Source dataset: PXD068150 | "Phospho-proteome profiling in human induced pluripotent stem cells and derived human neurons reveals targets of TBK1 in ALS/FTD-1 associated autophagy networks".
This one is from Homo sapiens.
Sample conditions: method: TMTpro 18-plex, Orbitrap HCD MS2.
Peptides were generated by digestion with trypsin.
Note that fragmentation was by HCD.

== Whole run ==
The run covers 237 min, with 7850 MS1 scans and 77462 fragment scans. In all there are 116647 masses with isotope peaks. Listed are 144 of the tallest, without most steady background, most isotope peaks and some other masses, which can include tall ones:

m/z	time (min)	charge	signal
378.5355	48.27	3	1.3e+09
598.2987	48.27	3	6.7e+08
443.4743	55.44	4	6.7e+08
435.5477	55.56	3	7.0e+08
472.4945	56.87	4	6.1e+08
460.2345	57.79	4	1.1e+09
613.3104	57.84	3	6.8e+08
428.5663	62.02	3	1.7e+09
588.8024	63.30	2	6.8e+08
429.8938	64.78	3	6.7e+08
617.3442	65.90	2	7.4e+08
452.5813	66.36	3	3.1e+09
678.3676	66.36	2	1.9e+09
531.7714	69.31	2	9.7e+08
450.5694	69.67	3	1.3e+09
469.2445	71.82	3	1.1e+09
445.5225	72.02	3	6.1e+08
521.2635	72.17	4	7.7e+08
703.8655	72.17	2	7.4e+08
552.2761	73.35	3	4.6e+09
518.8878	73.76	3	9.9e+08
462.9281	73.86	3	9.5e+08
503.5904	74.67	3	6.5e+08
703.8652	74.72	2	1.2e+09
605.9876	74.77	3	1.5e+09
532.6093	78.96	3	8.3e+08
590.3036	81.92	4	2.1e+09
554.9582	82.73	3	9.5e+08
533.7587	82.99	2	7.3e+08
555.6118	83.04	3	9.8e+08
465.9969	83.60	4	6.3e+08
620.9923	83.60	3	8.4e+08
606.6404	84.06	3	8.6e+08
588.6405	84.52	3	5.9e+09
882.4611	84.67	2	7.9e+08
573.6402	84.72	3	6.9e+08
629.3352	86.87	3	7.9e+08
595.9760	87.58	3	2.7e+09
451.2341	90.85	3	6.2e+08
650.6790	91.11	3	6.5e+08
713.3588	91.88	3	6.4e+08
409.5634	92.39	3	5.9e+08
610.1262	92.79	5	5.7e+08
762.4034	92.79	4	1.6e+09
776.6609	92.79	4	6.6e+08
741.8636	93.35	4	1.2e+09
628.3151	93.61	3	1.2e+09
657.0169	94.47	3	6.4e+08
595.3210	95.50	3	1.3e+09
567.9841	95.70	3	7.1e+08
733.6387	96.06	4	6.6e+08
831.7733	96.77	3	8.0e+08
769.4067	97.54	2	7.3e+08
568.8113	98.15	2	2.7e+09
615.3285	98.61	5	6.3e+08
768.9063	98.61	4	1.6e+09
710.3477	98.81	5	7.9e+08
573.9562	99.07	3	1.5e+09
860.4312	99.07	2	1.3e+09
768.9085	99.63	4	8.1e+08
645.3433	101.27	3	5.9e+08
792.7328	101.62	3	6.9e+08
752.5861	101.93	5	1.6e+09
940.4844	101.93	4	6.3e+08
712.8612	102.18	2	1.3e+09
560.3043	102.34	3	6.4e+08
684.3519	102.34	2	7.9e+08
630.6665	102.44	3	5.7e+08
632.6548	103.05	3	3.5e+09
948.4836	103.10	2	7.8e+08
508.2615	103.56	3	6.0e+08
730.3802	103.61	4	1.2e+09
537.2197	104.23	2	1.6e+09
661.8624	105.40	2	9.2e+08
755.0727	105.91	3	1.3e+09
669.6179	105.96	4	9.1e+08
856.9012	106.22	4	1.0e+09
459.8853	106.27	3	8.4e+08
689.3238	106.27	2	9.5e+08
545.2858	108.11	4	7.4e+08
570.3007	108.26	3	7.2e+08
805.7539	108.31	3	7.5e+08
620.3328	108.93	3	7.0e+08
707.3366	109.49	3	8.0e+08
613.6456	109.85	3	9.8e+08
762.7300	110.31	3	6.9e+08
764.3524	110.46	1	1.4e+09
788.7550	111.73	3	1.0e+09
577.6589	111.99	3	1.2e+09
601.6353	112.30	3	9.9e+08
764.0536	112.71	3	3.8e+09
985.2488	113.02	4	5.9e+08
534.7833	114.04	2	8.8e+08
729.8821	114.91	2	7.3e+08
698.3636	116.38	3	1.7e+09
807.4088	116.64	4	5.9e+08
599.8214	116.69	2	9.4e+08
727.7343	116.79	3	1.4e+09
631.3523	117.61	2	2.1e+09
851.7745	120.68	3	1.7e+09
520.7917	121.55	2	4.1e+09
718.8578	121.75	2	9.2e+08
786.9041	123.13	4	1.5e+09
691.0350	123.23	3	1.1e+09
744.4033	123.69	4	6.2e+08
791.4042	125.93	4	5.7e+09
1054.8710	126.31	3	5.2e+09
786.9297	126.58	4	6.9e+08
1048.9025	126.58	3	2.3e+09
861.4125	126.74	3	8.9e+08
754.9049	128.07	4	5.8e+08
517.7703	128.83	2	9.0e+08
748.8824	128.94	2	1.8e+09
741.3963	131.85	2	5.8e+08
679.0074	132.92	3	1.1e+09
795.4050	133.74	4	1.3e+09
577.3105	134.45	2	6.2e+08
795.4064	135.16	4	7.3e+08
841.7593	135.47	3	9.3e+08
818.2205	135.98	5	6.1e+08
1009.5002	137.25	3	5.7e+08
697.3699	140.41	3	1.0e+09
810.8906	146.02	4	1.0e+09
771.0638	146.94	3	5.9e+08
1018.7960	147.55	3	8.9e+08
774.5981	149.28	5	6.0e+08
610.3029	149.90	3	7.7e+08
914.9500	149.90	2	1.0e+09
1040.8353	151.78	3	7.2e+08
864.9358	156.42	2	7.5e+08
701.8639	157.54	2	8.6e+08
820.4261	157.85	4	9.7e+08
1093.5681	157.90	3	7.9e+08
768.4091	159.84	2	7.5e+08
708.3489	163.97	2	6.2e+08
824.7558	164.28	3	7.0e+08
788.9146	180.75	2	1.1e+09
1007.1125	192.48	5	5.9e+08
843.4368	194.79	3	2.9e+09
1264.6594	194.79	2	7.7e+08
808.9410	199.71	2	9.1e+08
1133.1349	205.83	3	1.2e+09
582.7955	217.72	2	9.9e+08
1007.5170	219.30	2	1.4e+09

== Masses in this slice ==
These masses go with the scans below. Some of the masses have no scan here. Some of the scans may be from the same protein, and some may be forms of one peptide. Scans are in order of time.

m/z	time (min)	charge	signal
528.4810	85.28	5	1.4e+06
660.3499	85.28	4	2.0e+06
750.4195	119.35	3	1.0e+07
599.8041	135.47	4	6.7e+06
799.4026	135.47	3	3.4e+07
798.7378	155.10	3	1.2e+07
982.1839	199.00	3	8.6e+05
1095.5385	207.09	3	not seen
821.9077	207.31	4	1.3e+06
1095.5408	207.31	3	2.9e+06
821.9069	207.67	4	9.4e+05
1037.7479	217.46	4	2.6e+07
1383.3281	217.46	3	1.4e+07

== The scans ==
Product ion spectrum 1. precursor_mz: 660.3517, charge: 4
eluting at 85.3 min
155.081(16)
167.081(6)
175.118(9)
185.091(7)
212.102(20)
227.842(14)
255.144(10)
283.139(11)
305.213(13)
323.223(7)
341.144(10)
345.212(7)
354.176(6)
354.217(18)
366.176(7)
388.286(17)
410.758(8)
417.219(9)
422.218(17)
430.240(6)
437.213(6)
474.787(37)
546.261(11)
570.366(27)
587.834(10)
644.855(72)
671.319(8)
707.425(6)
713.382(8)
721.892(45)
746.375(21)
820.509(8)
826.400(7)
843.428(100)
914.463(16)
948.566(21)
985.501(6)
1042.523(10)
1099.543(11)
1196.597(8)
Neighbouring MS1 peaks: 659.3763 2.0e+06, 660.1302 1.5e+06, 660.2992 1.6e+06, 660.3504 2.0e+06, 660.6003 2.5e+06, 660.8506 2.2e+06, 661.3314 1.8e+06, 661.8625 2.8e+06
What each peak is: 175.12 [y(1) +R], 417.22 [y(3) +QN], 546.26 [y(4) +E], 746.38 [y(6) +SL], 843.43 [y(7) +P], 422.22 [y(7)++], 914.46 [y(8) +A], 985.50 [y(9) +A], 1042.52 [y(10) +G], 1099.54 [y(11) +G], 1196.60 [y(12) +P], 570.37 [b(2) +[TMTpro]-KH], 707.43 [b(3) +H], 354.22 [b(3)++], 820.51 [b(4) +L], 410.76 [b(4)++], 948.57 [b(5) +Q], 474.79 [b(5)++], 587.83 [b(7)++ +PE], 644.86 [b(8)++ +N], 430.24 [b(8)+++], 721.89 [b(10)++ +PG], 826.40 [y(7)-NH3], 345.21 [b(3)-H2O++], 713.38 [b(10)-NH3++], 155.08 [int PG], 167.08 [int PS-H2O], 185.09 [int PS], 212.10 [int NP], 283.14 [int PGGA], 341.14 [int PEN], 354.18 [int PGGAA], 366.18 [int NPGP], 437.21 [int PGPGGA], 305.21 [whole tag]
Call: [TMTpro]-KHHLQPENPGPGGAAPSLEQNR (60%) or K[TMTpro]HHLQPENPGPGGAAPSLEQNR (35%)
The doubt is over which residue is modified.

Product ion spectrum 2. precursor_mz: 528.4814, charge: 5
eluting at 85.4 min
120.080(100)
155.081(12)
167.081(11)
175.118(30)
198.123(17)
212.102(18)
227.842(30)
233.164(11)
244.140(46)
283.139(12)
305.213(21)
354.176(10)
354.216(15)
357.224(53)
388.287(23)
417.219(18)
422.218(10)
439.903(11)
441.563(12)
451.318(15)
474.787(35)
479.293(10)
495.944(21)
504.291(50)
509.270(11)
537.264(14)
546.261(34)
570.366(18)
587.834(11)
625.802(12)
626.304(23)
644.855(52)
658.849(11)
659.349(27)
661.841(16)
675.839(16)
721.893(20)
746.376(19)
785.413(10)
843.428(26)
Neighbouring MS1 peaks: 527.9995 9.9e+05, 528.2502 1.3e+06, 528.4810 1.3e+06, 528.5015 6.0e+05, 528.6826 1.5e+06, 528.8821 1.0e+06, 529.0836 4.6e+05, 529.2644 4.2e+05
What each peak is: 175.12 [y(1) +R], 417.22 [y(3) +QN], 546.26 [y(4) +E], 659.35 [y(5) +L], 746.38 [y(6) +S], 843.43 [y(7) +P], 422.22 [y(7)++], 675.84 [y(14)++], 570.37 [b(2) +[TMTpro]-KH], 354.22 [b(3)++ +H], 474.79 [b(5)++ +LQ], 587.83 [b(7)++ +PE], 644.86 [b(8)++ +N], 721.89 [b(10)++ +PG], 212.10 [int GPG], 283.14 [int PGGA], 354.18 [int PGGAA], 305.21 [whole tag]
Call: [TMTpro]-KHHLQPENPGPGGAAPSLEQNR (75%) or K[TMTpro]HHLQPENPGPGGAAPSLEQNR (25%)
The doubt is over which residue is modified.

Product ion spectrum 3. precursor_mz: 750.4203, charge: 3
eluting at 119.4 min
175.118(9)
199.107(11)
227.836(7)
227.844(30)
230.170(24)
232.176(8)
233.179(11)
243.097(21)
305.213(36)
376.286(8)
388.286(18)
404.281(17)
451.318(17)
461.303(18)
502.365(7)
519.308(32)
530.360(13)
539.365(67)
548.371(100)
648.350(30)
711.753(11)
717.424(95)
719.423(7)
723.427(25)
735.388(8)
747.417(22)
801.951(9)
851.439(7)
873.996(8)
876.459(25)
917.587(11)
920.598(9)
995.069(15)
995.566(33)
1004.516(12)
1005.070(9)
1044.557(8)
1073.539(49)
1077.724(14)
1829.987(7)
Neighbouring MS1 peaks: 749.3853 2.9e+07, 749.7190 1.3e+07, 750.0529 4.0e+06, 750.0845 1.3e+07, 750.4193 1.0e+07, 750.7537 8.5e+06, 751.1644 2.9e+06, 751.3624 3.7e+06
What each peak is: 451.32 [y(1) +K[TMTpro]], 548.37 [y(2) +P], 1077.72 [y(4) +PK[TMTpro]], 539.37 [y(4)++], 404.28 [b(1) +[TMTpro]-V], 519.31 [b(2) +D], 648.35 [b(3) +E], 747.42 [b(4) +V], 876.46 [b(5) +E], 1004.52 [b(6) +Q], 530.36 [y(2)-H2O], 874.00 [y(10)-H3PO4++], 1073.54 [b(7)-H3PO4], 801.95 [b(9)-H3PO4++], 376.29 [a(1)], 719.42 [a(4)], 717.42 [prec-H3PO4+++], 305.21 [whole tag]
Call: [TMTpro]-VDEVEQS[Phospho]PK[TMTpro]PK[TMTpro] with an M+1 precursor (99%)

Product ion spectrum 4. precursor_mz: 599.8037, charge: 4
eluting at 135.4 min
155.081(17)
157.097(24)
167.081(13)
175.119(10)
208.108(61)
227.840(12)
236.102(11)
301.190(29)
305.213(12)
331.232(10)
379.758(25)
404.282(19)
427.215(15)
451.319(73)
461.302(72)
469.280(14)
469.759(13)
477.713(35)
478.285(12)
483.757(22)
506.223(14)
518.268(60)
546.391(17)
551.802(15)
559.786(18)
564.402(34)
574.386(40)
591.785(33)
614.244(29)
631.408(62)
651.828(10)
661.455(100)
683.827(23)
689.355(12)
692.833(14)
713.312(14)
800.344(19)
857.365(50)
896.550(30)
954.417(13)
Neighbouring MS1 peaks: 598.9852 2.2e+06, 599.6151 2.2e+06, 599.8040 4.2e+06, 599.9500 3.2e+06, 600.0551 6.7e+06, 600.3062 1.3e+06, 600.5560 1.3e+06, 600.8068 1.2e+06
What each peak is: 451.32 [y(1) +K[TMTpro]], 564.40 [y(2) +I], 661.46 [y(3) +P], 331.23 [y(3)++], 379.76 [y(4)++ +P], 427.22 [b(5)++], 483.76 [b(6)++ +L], 692.83 [b(10)++], 546.39 [y(2)-H2O], 301.19 [b(3)-H3PO4++], 478.29 [b(7)-H3PO4++], 518.27 [b(7)-H2O++], 551.80 [b(8)-H3PO4++], 591.79 [b(8)-H2O++], 683.83 [b(10)-H2O++], 155.08 [int PG], 305.21 [whole tag]
Call: [TMTpro]-RAS[Phospho]PGLSM[Oxidation]PSSS[Phospho]PPIK[TMTpro] (40%) or [TMTpro]-RAS[Phospho]PGLS[Phospho]M[Oxidation]PSSSPPIK[TMTpro] (35%) or [TMTpro]-RAS[Phospho]PGLSM[Oxidation]PS[Phospho]SSPPIK[TMTpro] (15%) or [TMTpro]-RAS[Phospho]PGLSM[Oxidation]PSS[Phospho]SPPIK[TMTpro] (5%)
The doubt is over which residue is modified.

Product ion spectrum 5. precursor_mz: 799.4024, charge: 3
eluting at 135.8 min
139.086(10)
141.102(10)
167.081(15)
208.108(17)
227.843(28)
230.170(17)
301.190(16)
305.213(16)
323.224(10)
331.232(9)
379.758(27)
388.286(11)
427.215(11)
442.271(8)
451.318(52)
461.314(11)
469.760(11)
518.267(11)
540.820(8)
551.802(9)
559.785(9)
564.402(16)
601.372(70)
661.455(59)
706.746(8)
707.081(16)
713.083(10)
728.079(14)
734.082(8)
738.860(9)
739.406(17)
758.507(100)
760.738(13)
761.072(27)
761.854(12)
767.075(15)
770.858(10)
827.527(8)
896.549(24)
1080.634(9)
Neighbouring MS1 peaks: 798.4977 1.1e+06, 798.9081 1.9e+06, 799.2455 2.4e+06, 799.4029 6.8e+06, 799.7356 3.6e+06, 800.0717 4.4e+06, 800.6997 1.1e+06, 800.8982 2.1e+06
What each peak is: 451.32 [y(1) +K[TMTpro]], 564.40 [y(2) +I], 661.46 [y(3) +P], 331.23 [y(3)++], 758.51 [y(4) +P], 379.76 [y(4)++], 461.31 [b(1) +[TMTpro]-R], 427.22 [b(5)++], 827.53 [y(5)-H3PO4], 601.37 [b(3)-H3PO4], 301.19 [b(3)-H3PO4++], 518.27 [b(7)-H2O++], 551.80 [b(8)-H3PO4++], 770.86 [b(12)-H3PO4++], 305.21 [whole tag]
Call: [TMTpro]-RAS[Phospho]PGLSM[Oxidation]PSSS[Phospho]PPIK[TMTpro] (75%) or [TMTpro]-RAS[Phospho]PGLSM[Oxidation]PSS[Phospho]SPPIK[TMTpro] (5%) or [TMTpro]-RAS[Phospho]PGLSM[Oxidation]PS[Phospho]SSPPIK[TMTpro] (5%) or [TMTpro]-RAS[Phospho]PGLS[Phospho]M[Oxidation]PSSSPPIK[TMTpro] (5%)
The doubt is over which residue is modified.

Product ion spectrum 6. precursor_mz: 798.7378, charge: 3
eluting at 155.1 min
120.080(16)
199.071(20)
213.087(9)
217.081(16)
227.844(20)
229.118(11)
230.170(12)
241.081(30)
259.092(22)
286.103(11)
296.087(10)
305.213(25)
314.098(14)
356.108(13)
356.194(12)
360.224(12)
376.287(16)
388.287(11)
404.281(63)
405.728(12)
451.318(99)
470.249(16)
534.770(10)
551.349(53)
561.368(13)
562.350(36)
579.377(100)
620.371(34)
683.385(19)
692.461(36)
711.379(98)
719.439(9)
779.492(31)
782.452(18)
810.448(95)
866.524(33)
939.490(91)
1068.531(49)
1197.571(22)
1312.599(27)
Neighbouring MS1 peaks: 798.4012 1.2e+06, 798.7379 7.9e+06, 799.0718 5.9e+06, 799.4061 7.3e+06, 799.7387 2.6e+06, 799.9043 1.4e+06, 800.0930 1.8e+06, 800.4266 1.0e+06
What each peak is: 451.32 [y(1) +K[TMTpro]], 579.38 [y(2) +Q], 692.46 [y(3) +L], 779.49 [y(4) +S], 866.52 [y(5) +S], 404.28 [b(1) +[TMTpro]-V], 551.35 [b(2) +F], 711.38 [b(3) +C[Carbamidomethyl]], 810.45 [b(4) +V], 939.49 [b(5) +E], 1068.53 [b(6) +E], 1197.57 [b(7) +E], 1312.60 [b(8) +D], 561.37 [y(2)-H2O], 562.35 [y(2)-NH3], 376.29 [a(1)], 683.39 [a(3)], 782.45 [a(4)], 199.07 [int SE-H2O], 217.08 [int SE], 229.12 [int VE], 241.08 [int EE-H2O], 259.09 [int EE], 120.08 [imm F], 305.21 [whole tag]
Call: [TMTpro]-VFC[Carbamidomethyl]VEEEDSESSLQK[TMTpro] (99%)

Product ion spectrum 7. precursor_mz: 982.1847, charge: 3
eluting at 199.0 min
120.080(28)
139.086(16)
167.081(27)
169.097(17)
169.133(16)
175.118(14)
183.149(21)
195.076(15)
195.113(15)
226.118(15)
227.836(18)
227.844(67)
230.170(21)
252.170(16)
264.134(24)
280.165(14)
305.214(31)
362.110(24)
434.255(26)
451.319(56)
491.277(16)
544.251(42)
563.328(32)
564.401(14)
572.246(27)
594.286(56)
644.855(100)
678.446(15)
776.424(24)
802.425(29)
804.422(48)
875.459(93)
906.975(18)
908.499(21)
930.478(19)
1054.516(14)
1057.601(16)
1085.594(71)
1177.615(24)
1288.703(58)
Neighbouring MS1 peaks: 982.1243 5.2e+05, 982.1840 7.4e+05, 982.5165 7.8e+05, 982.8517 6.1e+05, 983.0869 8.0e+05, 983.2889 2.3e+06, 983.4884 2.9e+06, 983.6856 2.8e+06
What each peak is: 451.32 [y(1) +K[TMTpro]], 564.40 [y(2) +L], 678.45 [y(3) +N], 908.50 [y(5) +DD], 1288.70 [y(9)], 644.86 [y(9)++], 930.48 [y(14)++], 434.26 [b(1) +[TMTpro]-E], 594.29 [b(2) +C[Carbamidomethyl]], 804.42 [b(4) +PL], 875.46 [b(5) +A], 1085.59 [b(7) +PL], 776.42 [a(4)], 1057.60 [a(7)], 169.10 [int AP], 195.11 [int PP], 362.11 [int PPS[Phospho]], 572.25 [int PLPPS[Phospho]], 305.21 [whole tag]
Call: [TMTpro]-EC[Carbamidomethyl]PLAPLPPS[Phospho]PLPPSVDDNLK[TMTpro] (99%)

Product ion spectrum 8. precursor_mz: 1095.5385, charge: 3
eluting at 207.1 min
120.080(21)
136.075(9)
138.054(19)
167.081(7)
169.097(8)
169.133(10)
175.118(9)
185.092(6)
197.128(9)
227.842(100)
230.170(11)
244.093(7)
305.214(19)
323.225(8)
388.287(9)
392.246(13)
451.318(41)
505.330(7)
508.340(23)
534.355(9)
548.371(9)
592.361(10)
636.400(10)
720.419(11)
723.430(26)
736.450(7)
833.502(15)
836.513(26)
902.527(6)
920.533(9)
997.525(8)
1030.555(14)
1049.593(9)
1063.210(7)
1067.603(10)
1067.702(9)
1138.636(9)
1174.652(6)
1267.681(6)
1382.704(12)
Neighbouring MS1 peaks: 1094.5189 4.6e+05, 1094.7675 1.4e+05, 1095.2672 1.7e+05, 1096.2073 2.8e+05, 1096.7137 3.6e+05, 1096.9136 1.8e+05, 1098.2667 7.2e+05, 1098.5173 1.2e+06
What each peak is: 451.32 [y(1) +K[TMTpro]], 508.34 [y(2) +G], 636.40 [y(3) +Q], 723.43 [y(4) +S], 836.51 [y(5) +L], 392.25 [b(1) +[TMTpro]-S], 505.33 [b(2) +I], 592.36 [b(3) +S], 720.42 [b(4) +Q], 833.50 [b(5) +L], 920.53 [b(6) +S], 1067.60 [b(7) +F], 1138.64 [b(8) +A], 1267.68 [b(9) +E], 1382.70 [b(10) +D], 902.53 [b(6)-H2O], 1049.59 [b(7)-H2O], 244.09 [int DQ], 120.08 [imm F], 305.21 [whole tag]
Call: [TMTpro]-SISQLSFAEDIS[Phospho]ADEDDQILSQGK[TMTpro] (99%)

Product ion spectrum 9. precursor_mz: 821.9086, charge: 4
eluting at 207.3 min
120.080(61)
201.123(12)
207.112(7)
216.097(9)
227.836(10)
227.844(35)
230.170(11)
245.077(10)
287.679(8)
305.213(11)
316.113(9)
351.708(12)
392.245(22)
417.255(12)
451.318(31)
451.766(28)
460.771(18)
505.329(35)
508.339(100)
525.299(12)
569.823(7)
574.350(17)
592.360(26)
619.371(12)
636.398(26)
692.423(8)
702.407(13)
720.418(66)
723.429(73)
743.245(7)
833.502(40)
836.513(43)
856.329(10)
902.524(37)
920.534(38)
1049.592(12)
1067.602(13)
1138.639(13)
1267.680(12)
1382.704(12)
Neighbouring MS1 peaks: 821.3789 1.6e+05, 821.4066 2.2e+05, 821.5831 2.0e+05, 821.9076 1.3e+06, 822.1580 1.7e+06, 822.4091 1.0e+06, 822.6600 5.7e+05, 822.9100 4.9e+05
The same neutral mass as scan 8, at another charge and at about the same time. The peaks in common include scan 8's b(8), b(9), b(10), y(1), y(2), y(3), y(4) and y(5).
What each peak is: 451.32 [y(1) +K[TMTpro]], 508.34 [y(2) +G], 636.40 [y(3) +Q], 723.43 [y(4) +S], 836.51 [y(5) +L], 392.25 [b(1) +[TMTpro]-S], 505.33 [b(2) +I], 592.36 [b(3) +S], 720.42 [b(4) +Q], 833.50 [b(5) +L], 920.53 [b(6) +S], 1067.60 [b(7) +F], 1138.64 [b(8) +A], 1267.68 [b(9) +E], 1382.70 [b(10) +D], 619.37 [y(3)-NH3], 574.35 [b(3)-H2O], 702.41 [b(4)-H2O], 902.52 [b(6)-H2O], 1049.59 [b(7)-H2O], 692.42 [a(4)], 201.12 [int IS], 216.10 [int SQ], 245.08 [int ED], 316.11 [int AED], 120.08 [imm F], 305.21 [whole tag]
Call: [TMTpro]-SISQLSFAEDIS[Phospho]ADEDDQILSQGK[TMTpro] (99%)

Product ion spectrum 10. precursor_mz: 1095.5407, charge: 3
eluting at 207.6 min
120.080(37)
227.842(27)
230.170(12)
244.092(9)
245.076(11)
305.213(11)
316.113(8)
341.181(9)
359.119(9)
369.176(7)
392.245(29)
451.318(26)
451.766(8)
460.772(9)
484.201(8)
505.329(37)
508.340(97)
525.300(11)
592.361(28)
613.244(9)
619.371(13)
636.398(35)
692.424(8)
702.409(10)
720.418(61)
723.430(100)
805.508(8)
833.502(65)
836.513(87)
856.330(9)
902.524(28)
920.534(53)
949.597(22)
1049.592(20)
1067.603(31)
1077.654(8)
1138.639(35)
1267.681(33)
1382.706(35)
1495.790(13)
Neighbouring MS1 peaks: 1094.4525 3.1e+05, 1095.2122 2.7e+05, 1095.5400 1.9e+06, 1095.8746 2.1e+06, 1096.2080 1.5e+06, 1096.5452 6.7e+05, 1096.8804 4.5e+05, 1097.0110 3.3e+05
The same neutral mass as scan 9, in a different charge state and at about the same time. The peaks in common include that scan's b(8), b(9), b(10), y(1), y(2), y(3), y(4) and y(5).
What each peak is: 451.32 [y(1) +K[TMTpro]], 508.34 [y(2) +G], 636.40 [y(3) +Q], 723.43 [y(4) +S], 836.51 [y(5) +L], 949.60 [y(6) +I], 1077.65 [y(7) +Q], 392.25 [b(1) +[TMTpro]-S], 505.33 [b(2) +I], 592.36 [b(3) +S], 720.42 [b(4) +Q], 833.50 [b(5) +L], 920.53 [b(6) +S], 1067.60 [b(7) +F], 1138.64 [b(8) +A], 1267.68 [b(9) +E], 1382.71 [b(10) +D], 1495.79 [b(11) +I], 619.37 [y(3)-NH3], 702.41 [b(4)-H2O], 902.52 [b(6)-H2O], 1049.59 [b(7)-H2O], 692.42 [a(4)], 805.51 [a(5)], 244.09 [int DQ], 245.08 [int ED], 316.11 [int AED], 359.12 [int DDQ], 120.08 [imm F], 305.21 [whole tag]
Call: [TMTpro]-SISQLSFAEDIS[Phospho]ADEDDQILSQGK[TMTpro] (99%)

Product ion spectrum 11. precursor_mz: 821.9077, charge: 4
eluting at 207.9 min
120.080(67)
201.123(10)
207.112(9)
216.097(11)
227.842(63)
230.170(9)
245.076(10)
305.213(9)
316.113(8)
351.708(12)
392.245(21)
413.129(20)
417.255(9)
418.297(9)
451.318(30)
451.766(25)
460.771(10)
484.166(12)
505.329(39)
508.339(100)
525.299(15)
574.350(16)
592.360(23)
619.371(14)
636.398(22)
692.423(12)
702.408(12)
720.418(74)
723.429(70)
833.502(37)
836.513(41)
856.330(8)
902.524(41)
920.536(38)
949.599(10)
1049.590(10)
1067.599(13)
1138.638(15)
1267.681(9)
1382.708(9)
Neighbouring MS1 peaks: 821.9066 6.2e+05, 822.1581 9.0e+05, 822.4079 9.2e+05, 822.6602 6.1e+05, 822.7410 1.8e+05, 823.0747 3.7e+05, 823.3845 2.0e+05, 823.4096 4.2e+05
Same neutral mass as scan 10, in a different charge state and at about the same time. Shared peaks include that scan's b(9), b(10), y(1), y(2), y(3), y(4), y(5) and y(6).
What each peak is: 451.32 [y(1) +K[TMTpro]], 508.34 [y(2) +G], 636.40 [y(3) +Q], 723.43 [y(4) +S], 836.51 [y(5) +L], 949.60 [y(6) +I], 392.25 [b(1) +[TMTpro]-S], 505.33 [b(2) +I], 592.36 [b(3) +S], 720.42 [b(4) +Q], 833.50 [b(5) +L], 920.54 [b(6) +S], 1067.60 [b(7) +F], 1138.64 [b(8) +A], 1267.68 [b(9) +E], 1382.71 [b(10) +D], 619.37 [y(3)-NH3], 574.35 [b(3)-H2O], 702.41 [b(4)-H2O], 902.52 [b(6)-H2O], 1049.59 [b(7)-H2O], 692.42 [a(4)], 201.12 [int IS], 216.10 [int SQ], 245.08 [int ED], 316.11 [int AED], 120.08 [imm F], 305.21 [whole tag]
Call: [TMTpro]-SISQLSFAEDIS[Phospho]ADEDDQILSQGK[TMTpro] (99%)

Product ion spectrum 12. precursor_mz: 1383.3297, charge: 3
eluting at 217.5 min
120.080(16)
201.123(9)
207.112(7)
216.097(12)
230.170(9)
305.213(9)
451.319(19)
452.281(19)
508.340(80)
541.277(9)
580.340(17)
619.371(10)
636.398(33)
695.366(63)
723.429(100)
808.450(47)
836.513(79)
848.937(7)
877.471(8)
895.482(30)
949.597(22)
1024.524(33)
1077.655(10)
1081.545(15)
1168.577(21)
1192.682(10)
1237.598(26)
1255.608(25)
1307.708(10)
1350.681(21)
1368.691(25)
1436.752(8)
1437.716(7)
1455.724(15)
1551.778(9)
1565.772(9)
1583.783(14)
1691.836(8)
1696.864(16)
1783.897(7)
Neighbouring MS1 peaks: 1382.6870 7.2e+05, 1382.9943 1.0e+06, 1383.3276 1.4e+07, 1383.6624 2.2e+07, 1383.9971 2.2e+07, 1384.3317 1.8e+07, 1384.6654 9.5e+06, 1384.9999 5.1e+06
Relative to scan 9, the neutral mass is about 863.36 Da heavier. The peaks in common include that scan's y(1), y(2), y(3), y(4) and y(5). Moved by the same mass: scan 9's b(1) to 1255.61 (b(9) here), b(2) to 1368.69 (b(10) here), b(3) to 1455.72 (b(11) here), b(4) to 1583.78 (b(12) here), b(5) to 1696.86 (b(13) here).
What each peak is: 451.32 [y(1) +K[TMTpro]], 508.34 [y(2) +G], 636.40 [y(3) +Q], 723.43 [y(4) +S], 836.51 [y(5) +L], 949.60 [y(6) +I], 1077.66 [y(7) +Q], 1192.68 [y(8) +D], 1307.71 [y(9) +D], 1436.75 [y(10) +E], 1551.78 [y(11) +D], 452.28 [b(1) +[TMTpro]-F], 580.34 [b(2) +Q], 695.37 [b(3) +D], 808.45 [b(4) +L], 895.48 [b(5) +S], 1024.52 [b(6) +E], 1081.55 [b(7) +G], 1168.58 [b(8) +S], 1255.61 [b(9) +S], 1368.69 [b(10) +I], 1455.72 [b(11) +S], 1583.78 [b(12) +Q], 1696.86 [b(13) +L], 1783.90 [b(14) +S], 619.37 [y(3)-NH3], 1691.84 [y(13)-H3PO4], 877.47 [b(5)-H2O], 1237.60 [b(9)-H2O], 1437.72 [b(11)-H2O], 1565.77 [b(12)-H2O], 201.12 [int LS], 216.10 [int SQ], 120.08 [imm F], 305.21 [whole tag]
Call: [TMTpro]-FQDLSEGSSISQLSFAEDIS[Phospho]ADEDDQILSQGK[TMTpro] (98%)

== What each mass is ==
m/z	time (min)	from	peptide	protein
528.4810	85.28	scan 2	[TMTpro]-KHHLQPENPGPGGAAPSLEQNR (site uncertain)	RRP1B
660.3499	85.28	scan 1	[TMTpro]-KHHLQPENPGPGGAAPSLEQNR (site uncertain)	RRP1B
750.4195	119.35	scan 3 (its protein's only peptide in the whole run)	[TMTpro]-VDEVEQS[Phospho]PK[TMTpro]PK[TMTpro] with an M+1 precursor	NPIPB6 (or a close relative) (rests on one peptide)
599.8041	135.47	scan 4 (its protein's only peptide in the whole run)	[TMTpro]-RAS[Phospho]PGLSM[Oxidation]PSSS[Phospho]PPIK[TMTpro] (site uncertain)	KLF3 (rests on one peptide)
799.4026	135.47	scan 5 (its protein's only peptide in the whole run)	[TMTpro]-RAS[Phospho]PGLSM[Oxidation]PSSS[Phospho]PPIK[TMTpro] (site uncertain)	KLF3 (rests on one peptide)
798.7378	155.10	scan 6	[TMTpro]-VFC[Carbamidomethyl]VEEEDSESSLQK[TMTpro]	RRP1B
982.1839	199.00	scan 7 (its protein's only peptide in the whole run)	[TMTpro]-EC[Carbamidomethyl]PLAPLPPS[Phospho]PLPPSVDDNLK[TMTpro]	NPIPB6 (or a close relative) (rests on one peptide)
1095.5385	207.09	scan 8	[TMTpro]-SISQLSFAEDIS[Phospho]ADEDDQILSQGK[TMTpro]	RRP1B
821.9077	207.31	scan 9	[TMTpro]-SISQLSFAEDIS[Phospho]ADEDDQILSQGK[TMTpro]	RRP1B
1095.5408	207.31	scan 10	[TMTpro]-SISQLSFAEDIS[Phospho]ADEDDQILSQGK[TMTpro]	RRP1B
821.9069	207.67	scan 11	[TMTpro]-SISQLSFAEDIS[Phospho]ADEDDQILSQGK[TMTpro]	RRP1B
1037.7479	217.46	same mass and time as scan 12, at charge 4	[TMTpro]-FQDLSEGSSISQLSFAEDIS[Phospho]ADEDDQILSQGK[TMTpro]	RRP1B
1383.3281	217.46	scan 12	[TMTpro]-FQDLSEGSSISQLSFAEDIS[Phospho]ADEDDQILSQGK[TMTpro]	RRP1B

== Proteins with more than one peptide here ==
- Scans 1, 2, 6, 8, 9, 10, 11 and 12: 4 peptides of Ribosomal RNA processing protein 1 homolog B (RRP1B, Q14684). These scans cover residues 331-362, 384-398 and 406-427 of its 758 residues.
- Scans 3 and 7: 2 peptides of Nuclear pore complex-interacting protein family member B6 (NPIPB6, E9PJ23). These scans cover residues 302-322 and 365-375 of its 425 residues. Each could also come from a close relative.